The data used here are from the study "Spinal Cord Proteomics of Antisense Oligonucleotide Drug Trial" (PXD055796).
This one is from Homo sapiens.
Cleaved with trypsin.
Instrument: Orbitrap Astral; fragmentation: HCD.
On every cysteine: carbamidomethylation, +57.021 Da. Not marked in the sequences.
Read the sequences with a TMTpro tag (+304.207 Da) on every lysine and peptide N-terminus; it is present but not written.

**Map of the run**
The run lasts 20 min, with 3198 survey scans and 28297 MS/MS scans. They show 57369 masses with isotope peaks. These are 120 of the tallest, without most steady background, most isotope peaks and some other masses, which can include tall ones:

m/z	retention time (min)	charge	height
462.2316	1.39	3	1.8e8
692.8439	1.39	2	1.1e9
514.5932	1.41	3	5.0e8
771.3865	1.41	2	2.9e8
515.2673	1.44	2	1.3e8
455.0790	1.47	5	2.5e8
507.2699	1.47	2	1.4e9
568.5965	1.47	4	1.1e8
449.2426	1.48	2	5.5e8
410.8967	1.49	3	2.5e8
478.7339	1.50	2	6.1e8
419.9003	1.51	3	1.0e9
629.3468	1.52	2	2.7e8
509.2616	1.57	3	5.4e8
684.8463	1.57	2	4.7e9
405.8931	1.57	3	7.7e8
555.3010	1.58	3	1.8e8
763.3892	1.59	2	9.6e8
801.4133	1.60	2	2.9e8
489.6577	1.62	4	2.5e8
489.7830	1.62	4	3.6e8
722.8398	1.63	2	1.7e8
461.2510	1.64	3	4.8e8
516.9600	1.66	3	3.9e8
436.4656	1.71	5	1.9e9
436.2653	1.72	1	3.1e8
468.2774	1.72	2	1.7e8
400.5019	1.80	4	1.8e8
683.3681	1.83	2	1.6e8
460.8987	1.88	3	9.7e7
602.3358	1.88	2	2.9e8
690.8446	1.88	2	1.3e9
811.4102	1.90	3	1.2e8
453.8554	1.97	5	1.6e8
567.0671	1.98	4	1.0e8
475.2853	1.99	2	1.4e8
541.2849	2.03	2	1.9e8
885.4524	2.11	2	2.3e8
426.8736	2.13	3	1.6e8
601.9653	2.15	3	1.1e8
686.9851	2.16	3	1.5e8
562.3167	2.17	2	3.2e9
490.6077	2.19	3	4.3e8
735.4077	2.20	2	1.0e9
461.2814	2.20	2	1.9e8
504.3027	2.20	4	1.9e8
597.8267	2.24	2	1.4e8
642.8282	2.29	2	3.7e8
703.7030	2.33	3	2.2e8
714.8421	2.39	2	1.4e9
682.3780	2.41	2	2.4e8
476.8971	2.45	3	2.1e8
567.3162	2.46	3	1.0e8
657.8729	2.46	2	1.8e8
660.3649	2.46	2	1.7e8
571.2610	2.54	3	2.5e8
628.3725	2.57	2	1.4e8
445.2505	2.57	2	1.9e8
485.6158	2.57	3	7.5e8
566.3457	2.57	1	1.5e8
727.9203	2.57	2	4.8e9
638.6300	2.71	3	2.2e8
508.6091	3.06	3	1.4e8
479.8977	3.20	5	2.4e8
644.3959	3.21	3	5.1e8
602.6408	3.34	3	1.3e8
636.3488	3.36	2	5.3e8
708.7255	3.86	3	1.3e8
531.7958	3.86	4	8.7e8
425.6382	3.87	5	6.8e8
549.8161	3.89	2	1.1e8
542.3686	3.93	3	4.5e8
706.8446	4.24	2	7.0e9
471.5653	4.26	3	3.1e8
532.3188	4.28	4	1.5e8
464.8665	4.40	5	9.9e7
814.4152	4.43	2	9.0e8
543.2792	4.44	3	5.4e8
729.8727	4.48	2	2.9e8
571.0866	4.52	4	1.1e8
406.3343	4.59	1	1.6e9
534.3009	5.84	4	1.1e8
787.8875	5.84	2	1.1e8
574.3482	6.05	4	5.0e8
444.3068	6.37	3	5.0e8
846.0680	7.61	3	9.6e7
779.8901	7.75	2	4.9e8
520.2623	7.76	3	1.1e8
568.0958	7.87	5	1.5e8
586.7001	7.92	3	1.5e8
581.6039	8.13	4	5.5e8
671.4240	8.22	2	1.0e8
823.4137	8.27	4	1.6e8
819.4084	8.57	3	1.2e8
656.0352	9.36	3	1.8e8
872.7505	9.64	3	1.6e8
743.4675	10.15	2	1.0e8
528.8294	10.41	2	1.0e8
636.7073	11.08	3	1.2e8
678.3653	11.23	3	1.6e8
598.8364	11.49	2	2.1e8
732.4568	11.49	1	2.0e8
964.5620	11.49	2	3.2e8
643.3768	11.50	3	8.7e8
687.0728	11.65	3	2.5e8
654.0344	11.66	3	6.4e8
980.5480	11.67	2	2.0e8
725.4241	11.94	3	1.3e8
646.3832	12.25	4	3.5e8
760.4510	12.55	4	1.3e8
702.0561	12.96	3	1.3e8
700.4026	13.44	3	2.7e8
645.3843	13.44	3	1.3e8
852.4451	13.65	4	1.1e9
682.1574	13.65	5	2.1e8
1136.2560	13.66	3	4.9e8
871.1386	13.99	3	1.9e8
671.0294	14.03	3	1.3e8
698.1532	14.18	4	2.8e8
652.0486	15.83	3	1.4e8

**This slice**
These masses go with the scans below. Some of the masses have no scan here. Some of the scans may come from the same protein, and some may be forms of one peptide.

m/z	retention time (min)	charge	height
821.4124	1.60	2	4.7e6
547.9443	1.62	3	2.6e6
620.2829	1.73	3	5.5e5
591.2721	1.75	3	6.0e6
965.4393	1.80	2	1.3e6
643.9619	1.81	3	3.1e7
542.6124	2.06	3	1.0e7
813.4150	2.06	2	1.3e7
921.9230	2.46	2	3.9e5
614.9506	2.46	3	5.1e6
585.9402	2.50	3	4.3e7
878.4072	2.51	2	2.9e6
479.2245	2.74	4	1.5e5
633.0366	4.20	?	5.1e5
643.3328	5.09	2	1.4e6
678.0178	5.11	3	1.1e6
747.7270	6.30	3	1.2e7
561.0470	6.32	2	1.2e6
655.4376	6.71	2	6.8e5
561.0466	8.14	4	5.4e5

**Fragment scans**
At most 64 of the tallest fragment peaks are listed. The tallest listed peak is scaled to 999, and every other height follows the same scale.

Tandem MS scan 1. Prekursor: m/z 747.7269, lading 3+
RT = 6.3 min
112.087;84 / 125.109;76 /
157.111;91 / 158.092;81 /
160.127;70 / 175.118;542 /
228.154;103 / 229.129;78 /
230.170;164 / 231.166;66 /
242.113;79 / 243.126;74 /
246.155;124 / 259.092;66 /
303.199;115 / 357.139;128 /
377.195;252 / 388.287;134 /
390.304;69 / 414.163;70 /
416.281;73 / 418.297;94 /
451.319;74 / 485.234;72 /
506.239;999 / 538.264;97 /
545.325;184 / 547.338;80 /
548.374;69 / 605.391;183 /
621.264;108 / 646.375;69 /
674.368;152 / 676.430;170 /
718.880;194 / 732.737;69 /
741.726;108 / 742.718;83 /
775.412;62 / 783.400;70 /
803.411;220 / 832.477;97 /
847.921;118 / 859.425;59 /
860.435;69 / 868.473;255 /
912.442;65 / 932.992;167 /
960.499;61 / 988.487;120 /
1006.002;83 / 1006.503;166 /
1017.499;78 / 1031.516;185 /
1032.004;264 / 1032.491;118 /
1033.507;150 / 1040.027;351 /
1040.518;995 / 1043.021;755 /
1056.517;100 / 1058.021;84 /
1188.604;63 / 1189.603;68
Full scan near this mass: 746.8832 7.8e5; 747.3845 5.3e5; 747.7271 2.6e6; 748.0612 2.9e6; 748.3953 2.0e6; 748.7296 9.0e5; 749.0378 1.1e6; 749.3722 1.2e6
Likeliest peptide: LEEEGQS[Dehydrated]LKDEM[Oxidation]AR
Confidence in the match: very weak, 20%
Competing matches: LEEEGQSLKD[Dehydrated]EM[Oxidation]AR, very weak, 10%; LEEEGQSLKDE[Dehydrated]M[Oxidation]AR, very weak, 5%
These differ only in where the modification sits.
Fragment annotation, taking the likeliest candidate: y1 175.118, y2 246.155, y10 2+ 718.880, y11 2+ 783.400, y12 2+ 847.921, y13 2+ 912.442, b1 418.297, b2 547.338, y1-NH3 158.092, y2-NH3 229.129, a1 390.304, parent-H2O 3+ 741.726, immonium R-NH3 112.087

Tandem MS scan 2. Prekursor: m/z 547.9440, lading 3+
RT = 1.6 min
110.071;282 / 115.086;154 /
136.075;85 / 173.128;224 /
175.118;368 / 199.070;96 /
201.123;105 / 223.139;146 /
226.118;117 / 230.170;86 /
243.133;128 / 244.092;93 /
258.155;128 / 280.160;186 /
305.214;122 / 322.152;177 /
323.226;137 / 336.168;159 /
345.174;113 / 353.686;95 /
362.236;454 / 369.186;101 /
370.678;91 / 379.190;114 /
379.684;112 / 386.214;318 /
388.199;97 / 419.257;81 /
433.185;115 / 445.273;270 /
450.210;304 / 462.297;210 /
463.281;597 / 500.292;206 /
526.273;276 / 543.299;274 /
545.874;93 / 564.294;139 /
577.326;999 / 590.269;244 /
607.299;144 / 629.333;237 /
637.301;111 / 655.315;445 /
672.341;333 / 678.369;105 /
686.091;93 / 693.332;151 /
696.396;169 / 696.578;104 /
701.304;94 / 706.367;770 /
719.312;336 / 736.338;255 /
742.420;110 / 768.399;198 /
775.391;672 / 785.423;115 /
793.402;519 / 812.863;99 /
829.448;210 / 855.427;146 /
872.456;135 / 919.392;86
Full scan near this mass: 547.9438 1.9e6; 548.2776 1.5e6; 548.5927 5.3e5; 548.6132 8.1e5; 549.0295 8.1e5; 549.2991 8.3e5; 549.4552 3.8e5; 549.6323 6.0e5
Likeliest peptide: GTNESLER[Deamidated]QM[Oxidation]R
Confidence in the match: strong, 90%
Fragment annotation: y1 175.118, y2 322.152, y3 450.210, y4 607.299, y5 736.338, y9 2+ 590.269, b1 362.236, b2 463.281, b3 577.326, b4 706.367, b5 793.402, y2-CH4SO 258.155, y3-CH4SO 386.214, y3-NH3 433.185, y4-CH4SO 543.299, y5-CH4SO 672.341, y5-NH3 719.312, y6-CH4SO 785.423, y7-CH4SO 872.456, b2-H2O 445.273, b5-H2O 775.391, a4 678.369, internal SL-CO 173.128, internal SL 201.123, internal LE 243.133, internal NE 244.092, whole tag 305.214

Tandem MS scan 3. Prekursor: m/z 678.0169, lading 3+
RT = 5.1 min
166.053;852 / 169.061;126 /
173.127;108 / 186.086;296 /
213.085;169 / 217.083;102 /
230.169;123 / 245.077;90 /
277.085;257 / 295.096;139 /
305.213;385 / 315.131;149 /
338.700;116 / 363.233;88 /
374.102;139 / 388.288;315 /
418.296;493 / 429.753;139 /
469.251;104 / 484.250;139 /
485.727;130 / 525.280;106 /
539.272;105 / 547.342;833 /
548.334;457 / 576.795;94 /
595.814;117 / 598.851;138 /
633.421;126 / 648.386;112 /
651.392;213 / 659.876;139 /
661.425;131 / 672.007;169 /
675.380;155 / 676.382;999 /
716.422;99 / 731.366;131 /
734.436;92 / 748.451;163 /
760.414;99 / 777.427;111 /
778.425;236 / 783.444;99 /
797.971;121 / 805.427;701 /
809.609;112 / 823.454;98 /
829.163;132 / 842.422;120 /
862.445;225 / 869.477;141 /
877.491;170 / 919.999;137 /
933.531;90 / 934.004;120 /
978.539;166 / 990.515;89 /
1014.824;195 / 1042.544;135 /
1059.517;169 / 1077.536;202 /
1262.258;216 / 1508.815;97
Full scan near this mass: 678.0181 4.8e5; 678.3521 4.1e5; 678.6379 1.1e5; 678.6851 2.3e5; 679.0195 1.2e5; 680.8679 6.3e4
Likeliest peptide: LEEEGQSLKDEM[Oxidation]
Confidence in the match: very strong, 99%
Fragment annotation: y1 166.053, y2 295.096, y4 842.422, y6 1042.544, b1 418.296, b2 547.342, b3 676.382, b4 805.427, b5 862.445, b6 990.515, b7 1077.536, b10 2+ 869.477, b11 2+ 934.004, y2-H2O 277.085, y4-CH4SO 778.425, y5-H2O 2+ 469.251, y6-CH4SO 978.539, y7-H2O 2+ 576.795, b7-H2O 1059.517, a3 648.386, a4 777.427, parent-H2O 3+ 672.007, internal GQ 186.086, internal DE-CO 217.083, internal DE 245.077, internal EGQ 315.131, internal KD 548.334, internal SLK 633.421, internal SLKD 748.451, whole tag 305.213

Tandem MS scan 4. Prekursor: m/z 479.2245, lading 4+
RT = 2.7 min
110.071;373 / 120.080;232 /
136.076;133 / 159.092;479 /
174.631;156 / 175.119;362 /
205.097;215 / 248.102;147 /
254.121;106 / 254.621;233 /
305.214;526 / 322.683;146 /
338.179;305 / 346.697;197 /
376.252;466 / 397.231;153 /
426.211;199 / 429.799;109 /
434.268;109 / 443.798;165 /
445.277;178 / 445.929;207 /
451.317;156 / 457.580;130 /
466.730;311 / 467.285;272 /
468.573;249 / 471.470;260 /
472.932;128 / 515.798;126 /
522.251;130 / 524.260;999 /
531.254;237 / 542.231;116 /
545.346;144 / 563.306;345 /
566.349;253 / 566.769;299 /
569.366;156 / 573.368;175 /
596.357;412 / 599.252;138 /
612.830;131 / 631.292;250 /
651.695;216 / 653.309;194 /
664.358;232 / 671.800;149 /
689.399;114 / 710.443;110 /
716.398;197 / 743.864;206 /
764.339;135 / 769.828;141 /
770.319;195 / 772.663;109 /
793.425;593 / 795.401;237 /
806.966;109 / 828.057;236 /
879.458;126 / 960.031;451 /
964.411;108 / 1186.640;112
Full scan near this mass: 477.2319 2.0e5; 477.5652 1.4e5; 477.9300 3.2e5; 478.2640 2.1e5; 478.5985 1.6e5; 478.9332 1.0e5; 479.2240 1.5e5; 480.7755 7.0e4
Likeliest peptide: ASSNMHEAEEWYR
Confidence in the match: very strong, 99%
Fragment annotation: y1 175.119, y2 338.179, y3 524.260, y4 653.309, y12 2+ 769.828, b1 376.252, b4 664.358, b5 795.401, b6 2+ 466.730, b7 2+ 531.254, b8 2+ 566.769, b9 2+ 631.292, y3-NH3 2+ 254.121, y5-H2O 764.339, y7-H2O 964.411, b2-H2O 445.277, b7-H2O 2+ 522.251, immonium H 110.071, immonium Y 136.076, immonium W 159.092, whole tag 305.214

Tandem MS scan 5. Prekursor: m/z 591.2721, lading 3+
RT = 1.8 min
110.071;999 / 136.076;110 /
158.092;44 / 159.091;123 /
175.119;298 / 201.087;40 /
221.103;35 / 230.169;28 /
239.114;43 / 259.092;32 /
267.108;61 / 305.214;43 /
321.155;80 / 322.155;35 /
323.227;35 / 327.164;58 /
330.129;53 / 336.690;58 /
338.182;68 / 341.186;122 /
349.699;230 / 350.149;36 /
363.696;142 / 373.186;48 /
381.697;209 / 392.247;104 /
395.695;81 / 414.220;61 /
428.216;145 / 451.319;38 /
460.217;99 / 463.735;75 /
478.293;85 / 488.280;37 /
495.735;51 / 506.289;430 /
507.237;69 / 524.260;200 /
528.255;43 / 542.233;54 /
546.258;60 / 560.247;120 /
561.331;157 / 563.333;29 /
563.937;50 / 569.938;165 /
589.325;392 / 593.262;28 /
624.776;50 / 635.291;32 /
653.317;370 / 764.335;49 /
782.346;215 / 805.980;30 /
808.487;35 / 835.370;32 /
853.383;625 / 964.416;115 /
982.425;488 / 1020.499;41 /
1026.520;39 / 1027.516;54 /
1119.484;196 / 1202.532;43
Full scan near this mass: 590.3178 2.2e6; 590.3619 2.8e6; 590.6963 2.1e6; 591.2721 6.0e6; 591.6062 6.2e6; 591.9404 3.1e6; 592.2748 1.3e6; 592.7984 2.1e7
Relative to scan 4, this peptide measures about 142.07 Da lighter. Shared peaks include scan 4's y1, y2 and y3. Shifted by that mass, divided by the ion's charge: scan 4's b6 2+ to 395.695 (b4 2+ here), b7 2+ to 460.217 (b5 2+ here), b8 2+ to 495.735 (b6 2+ here).
Likeliest peptide: SNM[Oxidation]HEAEEWYR
Confidence in the match: very strong, 99%
Fragment annotation: y1 175.119, y2 338.182, y3 524.260, y5 782.346, y6 853.383, y7 982.425, b1 392.247, b2 506.289, b4 2+ 395.695, b5 2+ 460.217, b6 2+ 495.735, b8 2+ 624.776, y1-NH3 158.092, y2-NH3 321.155, y3-NH3 507.237, y4-H2O 635.291, y5-H2O 764.335, y6-H2O 835.370, y7-H2O 964.416, b2-H2O 488.280, b3-CH4SO 589.325, a2 478.293, parent-CH4SO 3+ 569.938, internal EA 201.087, internal HE-CO 239.114, internal EE 259.092, internal HE 267.108, internal WY-CO 322.155, internal EAE 330.129, internal WY 350.149, immonium H 110.071, immonium Y 136.076, immonium W 159.091, whole tag 305.214

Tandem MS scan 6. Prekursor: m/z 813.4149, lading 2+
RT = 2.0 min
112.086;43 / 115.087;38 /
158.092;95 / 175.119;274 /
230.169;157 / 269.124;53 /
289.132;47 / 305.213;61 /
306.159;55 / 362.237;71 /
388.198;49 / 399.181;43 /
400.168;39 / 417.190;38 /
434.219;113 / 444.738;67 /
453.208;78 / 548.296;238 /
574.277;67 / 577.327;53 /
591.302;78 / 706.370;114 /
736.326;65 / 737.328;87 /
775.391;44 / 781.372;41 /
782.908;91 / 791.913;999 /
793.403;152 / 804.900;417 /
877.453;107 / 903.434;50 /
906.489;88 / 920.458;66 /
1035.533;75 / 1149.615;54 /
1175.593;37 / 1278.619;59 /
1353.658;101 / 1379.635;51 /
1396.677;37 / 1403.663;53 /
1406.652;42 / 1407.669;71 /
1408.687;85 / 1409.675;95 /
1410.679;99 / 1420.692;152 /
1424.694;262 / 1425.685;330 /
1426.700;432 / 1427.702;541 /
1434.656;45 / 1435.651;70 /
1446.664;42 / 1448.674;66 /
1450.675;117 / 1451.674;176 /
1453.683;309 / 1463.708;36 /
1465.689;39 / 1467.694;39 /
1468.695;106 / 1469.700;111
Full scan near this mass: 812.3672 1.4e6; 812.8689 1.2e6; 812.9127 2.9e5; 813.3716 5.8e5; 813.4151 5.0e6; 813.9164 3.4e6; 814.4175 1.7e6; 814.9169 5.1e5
Compared with scan 2, the neutral mass is about 15.99 Da lighter. Shared peaks include that scan's b1, b3, b4, b5 and y1. Shifted by that mass: scan 2's y2 to 306.159, y3 to 434.219, y4 to 591.302.
Likeliest peptide: GTNESLER[Deamidated]QMR
Confidence in the match: strong, 90%
Fragment annotation: y1 175.119, y2 306.159, y3 434.219, y4 591.302, y7 920.458, b1 362.237, b3 577.327, b4 706.370, b5 793.403, b6 906.489, b7 1035.533, y1-NH3 158.092, y2-NH3 289.132, y3-NH3 417.190, y4-NH3 574.277, y7-NH3 903.434, b5-H2O 775.391, b8-NH3 1175.593, parent-NH3 2+ 804.900, immonium R-NH3 112.086, whole tag 305.213

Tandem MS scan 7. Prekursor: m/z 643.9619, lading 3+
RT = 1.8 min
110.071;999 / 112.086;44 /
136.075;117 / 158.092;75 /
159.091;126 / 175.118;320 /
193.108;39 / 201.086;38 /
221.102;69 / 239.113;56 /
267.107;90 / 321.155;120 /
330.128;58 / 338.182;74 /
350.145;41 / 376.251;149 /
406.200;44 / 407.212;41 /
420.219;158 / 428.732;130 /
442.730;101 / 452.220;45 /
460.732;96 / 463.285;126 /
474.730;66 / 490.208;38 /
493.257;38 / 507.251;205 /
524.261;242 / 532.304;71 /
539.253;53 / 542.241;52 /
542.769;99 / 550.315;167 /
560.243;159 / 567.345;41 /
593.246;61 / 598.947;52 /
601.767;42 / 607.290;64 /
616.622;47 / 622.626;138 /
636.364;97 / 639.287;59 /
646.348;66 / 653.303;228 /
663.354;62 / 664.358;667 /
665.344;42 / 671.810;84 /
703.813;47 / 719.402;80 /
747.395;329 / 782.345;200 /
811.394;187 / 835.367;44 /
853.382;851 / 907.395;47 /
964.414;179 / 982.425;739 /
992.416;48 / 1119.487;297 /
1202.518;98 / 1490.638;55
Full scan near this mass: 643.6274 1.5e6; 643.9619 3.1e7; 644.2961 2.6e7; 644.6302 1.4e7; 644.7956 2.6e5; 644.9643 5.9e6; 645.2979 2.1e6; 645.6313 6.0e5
Relative to scan 4, this peptide measures about 15.99 Da heavier. Shared peaks include that scan's b1, b4, y1, y2, y3 and y4. Shifted by that mass, divided by the ion's charge: that scan's b5 to 811.394, b6 2+ to 474.730, b7 2+ to 539.253, b9 2+ to 639.287.
Likeliest peptide: ASSNM[Oxidation]HEAEEWYR
Confidence in the match: very strong, 99%
Fragment annotation: y1 175.118, y2 338.182, y3 524.261, y4 653.303, y5 782.345, y6 853.382, y7 982.425, y8 1119.487, y8 2+ 560.243, b1 376.251, b2 463.285, b3 550.315, b4 664.358, b5 811.394, b6 2+ 474.730, b7 2+ 539.253, b9 2+ 639.287, b10 2+ 703.813, y1-NH3 158.092, y2-NH3 321.155, y6-H2O 835.367, y7-H2O 964.414, y9-CH4SO 1202.518, b3-H2O 532.304, b4-H2O 646.348, b5-CH4SO 747.395, a4 636.364, parent-CH4SO 3+ 622.626, internal EA 201.086, internal HE-CO 239.113, internal HE 267.107, internal EAE 330.128, immonium H 110.071, immonium R-NH3 112.086, immonium Y 136.075, immonium W 159.091

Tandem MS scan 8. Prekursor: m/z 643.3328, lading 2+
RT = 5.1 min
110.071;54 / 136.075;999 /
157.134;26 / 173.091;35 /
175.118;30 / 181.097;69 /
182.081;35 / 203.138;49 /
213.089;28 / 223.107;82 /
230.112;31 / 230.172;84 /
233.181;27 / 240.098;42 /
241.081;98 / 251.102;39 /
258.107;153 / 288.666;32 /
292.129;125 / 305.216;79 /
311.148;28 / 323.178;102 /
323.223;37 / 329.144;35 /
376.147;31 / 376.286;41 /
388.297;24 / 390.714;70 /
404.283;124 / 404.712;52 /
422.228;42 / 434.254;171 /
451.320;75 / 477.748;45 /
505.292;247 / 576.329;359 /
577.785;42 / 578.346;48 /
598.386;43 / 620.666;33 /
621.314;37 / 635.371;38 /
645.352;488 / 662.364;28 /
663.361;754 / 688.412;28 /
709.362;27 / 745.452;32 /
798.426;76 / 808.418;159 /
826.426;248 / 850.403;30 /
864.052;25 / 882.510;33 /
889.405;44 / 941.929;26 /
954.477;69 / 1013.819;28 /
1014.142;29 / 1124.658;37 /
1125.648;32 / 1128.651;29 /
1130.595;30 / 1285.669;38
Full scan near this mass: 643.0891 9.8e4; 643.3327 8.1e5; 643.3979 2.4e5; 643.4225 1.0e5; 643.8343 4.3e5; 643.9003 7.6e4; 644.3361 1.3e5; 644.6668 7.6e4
Likeliest peptide: EAASYQEAL
Confidence in the match: very strong, 99%
Fragment annotation: y2 203.138, b1 434.254, b2 505.292, b3 576.329, b4 663.361, b5 826.426, b6 954.477, b4-H2O 645.352, b5-H2O 808.418, a5 798.426, internal SY-CO 223.107, internal AAS 230.112, internal QE-H2O 240.098, internal SY 251.102, internal QE 258.107, internal YQ 292.129, internal QEA 329.144, immonium Y 136.075, whole tag 305.216

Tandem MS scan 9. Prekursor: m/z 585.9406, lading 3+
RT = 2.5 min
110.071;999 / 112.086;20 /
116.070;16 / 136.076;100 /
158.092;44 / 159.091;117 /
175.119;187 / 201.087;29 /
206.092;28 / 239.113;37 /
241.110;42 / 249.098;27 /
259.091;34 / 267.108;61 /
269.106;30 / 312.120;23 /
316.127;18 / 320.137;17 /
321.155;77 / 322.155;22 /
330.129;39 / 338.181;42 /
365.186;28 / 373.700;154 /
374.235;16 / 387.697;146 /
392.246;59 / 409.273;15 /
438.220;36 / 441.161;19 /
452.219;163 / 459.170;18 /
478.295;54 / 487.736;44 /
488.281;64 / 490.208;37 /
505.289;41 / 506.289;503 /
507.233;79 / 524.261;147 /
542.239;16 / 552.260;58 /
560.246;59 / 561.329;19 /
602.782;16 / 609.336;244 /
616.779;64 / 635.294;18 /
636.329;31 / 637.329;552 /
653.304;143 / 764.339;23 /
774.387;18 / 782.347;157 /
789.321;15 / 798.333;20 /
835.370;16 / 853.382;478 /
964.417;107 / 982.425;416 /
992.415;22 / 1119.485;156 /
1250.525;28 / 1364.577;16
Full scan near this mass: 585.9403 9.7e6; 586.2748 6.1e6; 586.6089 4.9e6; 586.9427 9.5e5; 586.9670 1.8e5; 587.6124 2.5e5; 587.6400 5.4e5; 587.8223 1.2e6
Against scan 5, the neutral mass is about 15.99 Da lighter. Recurring here: that scan's b1, b2, y1, y2, y3, y5, y6 and y7. Shifted by that mass, divided by the ion's charge: that scan's b4 2+ to 387.697, b5 2+ to 452.219, b6 2+ to 487.736, b8 2+ to 616.779.
Likeliest peptide: SNMHEAEEWYR
Confidence in the match: very strong, 99%
Fragment annotation: y1 175.119, y2 338.181, y3 524.261, y4 653.304, y5 782.347, y6 853.382, y7 982.425, y8 1119.485, y8 2+ 560.246, y9 1250.525, y10 1364.577, b1 392.246, b2 506.289, b3 637.329, b4 774.387, b4 2+ 387.697, b5 2+ 452.219, b6 2+ 487.736, b7 2+ 552.260, b8 2+ 616.779, y1-NH3 158.092, y2-NH3 321.155, y3-NH3 507.233, y4-H2O 635.294, y5-H2O 764.339, y6-H2O 835.370, y7-H2O 964.417, b2-H2O 488.281, a2 478.295, a3 609.336, internal EA 201.087, internal HE-CO 239.113, internal MH-CO 241.110, internal HE-H2O 249.098, internal EE 259.091, internal HE 267.108, internal MH 269.106, internal EAE-H2O 312.120, internal EW 316.127, internal EAE 330.129, internal EAEE 459.170, immonium H 110.071, immonium R-NH3 112.086, immonium Y 136.076, immonium W 159.091

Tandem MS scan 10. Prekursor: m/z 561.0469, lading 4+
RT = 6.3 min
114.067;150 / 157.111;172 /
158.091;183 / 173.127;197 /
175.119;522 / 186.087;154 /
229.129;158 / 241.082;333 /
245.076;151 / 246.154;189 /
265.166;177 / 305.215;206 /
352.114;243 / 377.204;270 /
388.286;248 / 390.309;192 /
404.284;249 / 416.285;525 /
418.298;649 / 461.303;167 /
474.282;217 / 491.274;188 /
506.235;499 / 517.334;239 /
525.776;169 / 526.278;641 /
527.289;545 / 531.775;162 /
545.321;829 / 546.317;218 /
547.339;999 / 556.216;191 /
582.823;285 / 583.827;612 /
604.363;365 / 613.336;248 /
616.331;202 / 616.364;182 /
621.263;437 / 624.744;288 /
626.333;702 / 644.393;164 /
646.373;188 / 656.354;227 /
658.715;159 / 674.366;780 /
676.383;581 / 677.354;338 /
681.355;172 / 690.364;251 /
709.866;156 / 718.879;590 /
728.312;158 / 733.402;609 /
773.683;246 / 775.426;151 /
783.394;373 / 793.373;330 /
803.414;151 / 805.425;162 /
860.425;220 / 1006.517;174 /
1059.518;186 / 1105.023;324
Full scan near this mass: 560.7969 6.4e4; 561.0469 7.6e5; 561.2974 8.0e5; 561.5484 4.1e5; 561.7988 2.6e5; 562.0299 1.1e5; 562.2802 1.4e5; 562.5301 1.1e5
Relative to scan 3, this peptide measures about 209.13 Da heavier. The peaks in common include scan 3's b1, b2, b3 and b4.
Likeliest peptide: LEEEGQSLKD[Dehydrated]EM[Oxidation]AR
Confidence in the match: weak, 55%
Competing matches: LEEEGQSLKDE[Dehydrated]M[Oxidation]AR, very weak, 35%
These differ only in where the modification sits.
Fragment annotation, taking the likeliest candidate: y1 175.119, y2 246.154, y6 2+ 526.278, y7 2+ 582.823, y8 2+ 626.333, y9 2+ 690.364, y10 2+ 718.879, y11 2+ 783.394, b1 418.298, b2 547.339, b3 676.383, b4 805.425, y1-NH3 158.091, y2-NH3 229.129, y9-H2O 2+ 681.355, y10-H2O 2+ 709.866, b7-H2O 1059.518, a1 390.309, whole tag 305.215

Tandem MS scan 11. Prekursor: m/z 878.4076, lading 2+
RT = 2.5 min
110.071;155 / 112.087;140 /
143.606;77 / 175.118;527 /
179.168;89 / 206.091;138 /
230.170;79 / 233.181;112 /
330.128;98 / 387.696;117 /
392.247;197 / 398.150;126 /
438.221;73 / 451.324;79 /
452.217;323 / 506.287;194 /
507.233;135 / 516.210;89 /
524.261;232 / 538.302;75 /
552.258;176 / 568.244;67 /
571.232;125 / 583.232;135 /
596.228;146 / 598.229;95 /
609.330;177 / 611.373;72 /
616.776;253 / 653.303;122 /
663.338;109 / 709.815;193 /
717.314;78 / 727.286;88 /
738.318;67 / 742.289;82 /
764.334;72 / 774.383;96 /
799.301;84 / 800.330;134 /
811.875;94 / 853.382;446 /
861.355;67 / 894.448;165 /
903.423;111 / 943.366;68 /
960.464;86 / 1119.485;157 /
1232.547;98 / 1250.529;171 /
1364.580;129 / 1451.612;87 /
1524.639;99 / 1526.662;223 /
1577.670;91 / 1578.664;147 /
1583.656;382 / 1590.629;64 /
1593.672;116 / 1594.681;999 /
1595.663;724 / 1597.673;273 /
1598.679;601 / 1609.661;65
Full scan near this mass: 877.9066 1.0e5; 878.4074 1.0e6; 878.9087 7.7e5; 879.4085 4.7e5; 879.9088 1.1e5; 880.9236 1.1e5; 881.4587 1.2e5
The same neutral mass as scan 9, in a different charge state and at about the same time. The peaks in common include that scan's b8 2+, y1, y3, y4, y6, y8, y9 and y10.
Likeliest peptide: SNMHEAEEWYR
Confidence in the match: very strong, 99%
Fragment annotation: y1 175.118, y3 524.261, y4 653.303, y6 853.382, y8 1119.485, y9 1250.529, y10 1364.580, b1 392.247, b2 506.287, b4 774.383, b5 903.423, b5 2+ 452.217, b7 2+ 552.258, b8 1232.547, b8 2+ 616.776, b9 2+ 709.815, y3-NH3 507.233, y5-H2O 764.334, a3 609.330, internal EAE 330.128, internal MHE 398.150, internal AEEW 516.210, immonium H 110.071, immonium R-NH3 112.087

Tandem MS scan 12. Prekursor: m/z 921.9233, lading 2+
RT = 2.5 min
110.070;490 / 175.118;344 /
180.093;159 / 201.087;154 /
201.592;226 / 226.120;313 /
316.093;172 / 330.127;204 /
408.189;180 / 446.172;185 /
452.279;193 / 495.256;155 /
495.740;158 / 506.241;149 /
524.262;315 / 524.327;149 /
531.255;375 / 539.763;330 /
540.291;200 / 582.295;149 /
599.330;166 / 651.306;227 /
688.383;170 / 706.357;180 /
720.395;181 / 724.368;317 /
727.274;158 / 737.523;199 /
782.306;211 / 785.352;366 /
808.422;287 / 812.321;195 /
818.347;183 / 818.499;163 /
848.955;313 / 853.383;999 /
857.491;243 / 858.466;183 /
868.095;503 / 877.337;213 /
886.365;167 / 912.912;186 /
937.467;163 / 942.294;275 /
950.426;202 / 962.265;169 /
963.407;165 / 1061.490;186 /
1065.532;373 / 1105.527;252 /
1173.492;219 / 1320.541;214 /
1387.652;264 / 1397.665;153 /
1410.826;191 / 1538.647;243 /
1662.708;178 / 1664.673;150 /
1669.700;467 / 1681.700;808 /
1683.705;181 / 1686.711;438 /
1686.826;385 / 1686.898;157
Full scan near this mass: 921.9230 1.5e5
Likeliest peptide: no reliable match

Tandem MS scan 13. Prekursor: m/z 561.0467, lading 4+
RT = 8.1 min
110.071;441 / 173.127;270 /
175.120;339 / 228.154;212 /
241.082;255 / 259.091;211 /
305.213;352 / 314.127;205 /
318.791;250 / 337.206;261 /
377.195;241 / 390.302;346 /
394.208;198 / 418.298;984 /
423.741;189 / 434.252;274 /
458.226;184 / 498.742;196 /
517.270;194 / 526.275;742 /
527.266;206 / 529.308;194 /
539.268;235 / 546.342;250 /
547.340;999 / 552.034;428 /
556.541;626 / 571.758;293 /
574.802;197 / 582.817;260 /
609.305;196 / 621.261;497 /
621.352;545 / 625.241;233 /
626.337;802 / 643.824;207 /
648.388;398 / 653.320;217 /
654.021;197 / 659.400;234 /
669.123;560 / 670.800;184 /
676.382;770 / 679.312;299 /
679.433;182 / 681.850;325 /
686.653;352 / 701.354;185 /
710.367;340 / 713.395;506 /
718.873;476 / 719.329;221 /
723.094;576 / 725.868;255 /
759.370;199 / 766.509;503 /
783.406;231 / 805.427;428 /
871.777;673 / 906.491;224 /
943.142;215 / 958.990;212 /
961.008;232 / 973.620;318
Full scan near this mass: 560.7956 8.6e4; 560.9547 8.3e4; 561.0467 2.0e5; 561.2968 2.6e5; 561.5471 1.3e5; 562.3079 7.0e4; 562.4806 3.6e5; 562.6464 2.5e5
Relative to scan 3, the neutral mass is about 209.13 Da heavier. Shared peaks include that scan's b1, b2, b3 and b4.
Likeliest peptide: LEEEGQSLKD[Dehydrated]EM[Oxidation]AR
Confidence in the match: weak, 55%
Competing matches: LEEEGQSLKDE[Dehydrated]M[Oxidation]AR, very weak, 30%
These differ only in where the modification sits.
Fragment annotation, taking the likeliest candidate: y1 175.120, y6 2+ 526.275, y7 2+ 582.817, y8 2+ 626.337, y10 2+ 718.873, y11 2+ 783.406, b1 418.298, b2 547.340, b3 676.382, b4 805.427, y6-H2O 2+ 517.270, y9-NH3 2+ 681.850, y10-NH3 2+ 710.367, a1 390.302, a3 648.388, parent-H2O 4+ 556.541, whole tag 305.213

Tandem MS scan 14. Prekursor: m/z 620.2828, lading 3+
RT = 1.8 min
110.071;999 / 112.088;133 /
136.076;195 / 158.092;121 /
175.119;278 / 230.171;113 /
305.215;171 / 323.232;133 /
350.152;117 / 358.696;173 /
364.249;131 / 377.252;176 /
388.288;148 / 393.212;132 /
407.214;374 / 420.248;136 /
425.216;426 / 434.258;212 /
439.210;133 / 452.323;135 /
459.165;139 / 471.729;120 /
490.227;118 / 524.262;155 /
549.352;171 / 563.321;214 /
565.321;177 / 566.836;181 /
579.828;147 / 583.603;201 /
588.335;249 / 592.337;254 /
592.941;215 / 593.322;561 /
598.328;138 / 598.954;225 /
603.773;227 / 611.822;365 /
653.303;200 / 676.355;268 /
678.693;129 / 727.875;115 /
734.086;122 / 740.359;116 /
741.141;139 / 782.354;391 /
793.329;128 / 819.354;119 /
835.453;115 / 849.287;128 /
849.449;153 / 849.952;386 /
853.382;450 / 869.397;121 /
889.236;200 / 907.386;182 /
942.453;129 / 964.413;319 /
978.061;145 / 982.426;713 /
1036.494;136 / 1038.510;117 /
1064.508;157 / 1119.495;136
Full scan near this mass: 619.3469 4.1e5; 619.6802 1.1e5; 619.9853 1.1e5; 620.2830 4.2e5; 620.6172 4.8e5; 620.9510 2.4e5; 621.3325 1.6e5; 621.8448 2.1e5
Compared with scan 7, this peptide measures about 71.04 Da lighter. Shared peaks include scan 7's y1, y3, y4, y5, y6, y7 and y8. Moved by the same mass, divided by the ion's charge: that scan's b4 to 593.322 (b3 here), b5 to 740.359 (b4 here), b6 2+ to 439.210 (b5 2+ here), b9 2+ to 603.773 (b8 2+ here).
Likeliest peptide: SSNM[Oxidation]HEAEEWYR
Confidence in the match: very strong, 99%
Fragment annotation: y1 175.119, y3 524.262, y4 653.303, y5 782.354, y6 853.382, y7 982.426, y8 1119.495, b3 593.322, b4 740.359, b5 2+ 439.210, b8 2+ 603.773, y1-NH3 158.092, y7-H2O 964.413, b4-CH4SO 676.355, a1 364.249, a3 565.321, parent-CH4SO 3+ 598.954, immonium H 110.071, immonium R-NH3 112.088, immonium Y 136.076, whole tag 305.215

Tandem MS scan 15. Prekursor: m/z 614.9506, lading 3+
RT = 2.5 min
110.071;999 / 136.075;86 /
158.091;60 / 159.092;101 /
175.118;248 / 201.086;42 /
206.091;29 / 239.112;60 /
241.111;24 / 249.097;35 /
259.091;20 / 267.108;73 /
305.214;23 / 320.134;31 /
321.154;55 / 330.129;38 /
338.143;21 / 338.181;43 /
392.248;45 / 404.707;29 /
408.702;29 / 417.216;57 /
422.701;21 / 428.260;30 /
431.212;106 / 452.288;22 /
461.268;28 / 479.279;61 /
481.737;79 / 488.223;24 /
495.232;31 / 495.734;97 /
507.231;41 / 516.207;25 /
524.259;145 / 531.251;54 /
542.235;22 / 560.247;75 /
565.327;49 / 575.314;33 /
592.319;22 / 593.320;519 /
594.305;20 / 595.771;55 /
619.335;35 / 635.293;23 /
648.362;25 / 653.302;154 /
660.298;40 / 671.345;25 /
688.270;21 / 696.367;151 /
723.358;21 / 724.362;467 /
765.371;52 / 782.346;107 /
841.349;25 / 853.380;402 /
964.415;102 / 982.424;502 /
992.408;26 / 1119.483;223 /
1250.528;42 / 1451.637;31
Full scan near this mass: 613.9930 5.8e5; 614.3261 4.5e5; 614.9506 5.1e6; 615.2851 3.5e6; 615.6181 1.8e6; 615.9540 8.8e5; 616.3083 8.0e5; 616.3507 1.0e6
Against scan 14, this peptide measures about 16.00 Da lighter. Shared peaks include scan 14's b3, y1, y3, y4, y5, y6, y7 and y8. Shifted by that mass, divided by the ion's charge: scan 14's b4 to 724.362, b5 2+ to 431.212, b8 2+ to 595.771.
Likeliest peptide: SSNMHEAEEWYR
Confidence in the match: very strong, 99%
Fragment annotation: y1 175.118, y2 338.181, y3 524.259, y4 653.302, y5 782.346, y6 853.380, y7 982.424, y8 1119.483, y8 2+ 560.247, y9 1250.528, b1 392.248, b2 479.279, b3 593.320, b4 724.362, b5 2+ 431.212, b6 2+ 495.734, b7 2+ 531.251, b8 2+ 595.771, b9 2+ 660.298, y1-NH3 158.091, y2-NH3 321.154, y3-NH3 507.231, y4-H2O 635.293, y7-H2O 964.415, b2-H2O 461.268, b3-H2O 575.314, b5-NH3 2+ 422.701, a3 565.327, a4 696.367, internal EA 201.086, internal HE-CO 239.112, internal HE-H2O 249.097, internal EE 259.091, internal HE 267.108, internal HEA-H2O 320.134, internal EAE 330.129, internal HEA 338.143, internal AEEW 516.207, immonium H 110.071, immonium Y 136.075, immonium W 159.092, whole tag 305.214

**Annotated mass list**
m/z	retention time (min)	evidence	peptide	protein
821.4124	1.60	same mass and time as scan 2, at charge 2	GTNESLER[Deamidated]QM[Oxidation]R	GFAP (or a close relative)
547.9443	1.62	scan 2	GTNESLER[Deamidated]QM[Oxidation]R	GFAP (or a close relative)
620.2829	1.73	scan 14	SSNM[Oxidation]HEAEEWYR	GFAP
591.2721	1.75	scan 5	SNM[Oxidation]HEAEEWYR	GFAP
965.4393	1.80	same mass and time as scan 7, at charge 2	ASSNM[Oxidation]HEAEEWYR	GFAP
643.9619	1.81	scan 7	ASSNM[Oxidation]HEAEEWYR	GFAP
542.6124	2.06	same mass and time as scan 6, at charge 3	GTNESLER[Deamidated]QMR	GFAP (or a close relative)
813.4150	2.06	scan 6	GTNESLER[Deamidated]QMR	GFAP (or a close relative)
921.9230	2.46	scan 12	unassigned	-
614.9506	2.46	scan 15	SSNMHEAEEWYR	GFAP
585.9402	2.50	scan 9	SNMHEAEEWYR	GFAP
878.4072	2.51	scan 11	SNMHEAEEWYR	GFAP
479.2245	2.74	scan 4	ASSNMHEAEEWYR	GFAP
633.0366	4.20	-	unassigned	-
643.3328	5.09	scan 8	EAASYQEAL	GFAP
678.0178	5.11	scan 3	LEEEGQSLKDEM[Oxidation]	GFAP
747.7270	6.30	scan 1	LEEEGQS[Dehydrated]LKDEM[Oxidation]AR (only a guess)	GFAP, if the peptide is right
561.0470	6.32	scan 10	LEEEGQSLKD[Dehydrated]EM[Oxidation]AR (site uncertain)	GFAP
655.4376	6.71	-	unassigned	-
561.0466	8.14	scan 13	LEEEGQSLKD[Dehydrated]EM[Oxidation]AR (site uncertain)	GFAP

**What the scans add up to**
- Scans 2, 3, 4, 5, 6, 7, 8, 9, 10, 11, 13, 14 and 15: 7 peptides of Glial fibrillary acidic protein (GFAP, P14136). These scans cover residues 246-258, 301-311, 320-328 and 331-344 of its 432 residues. 1 of the peptides could also come from a close relative. Scan 1 may belong here too.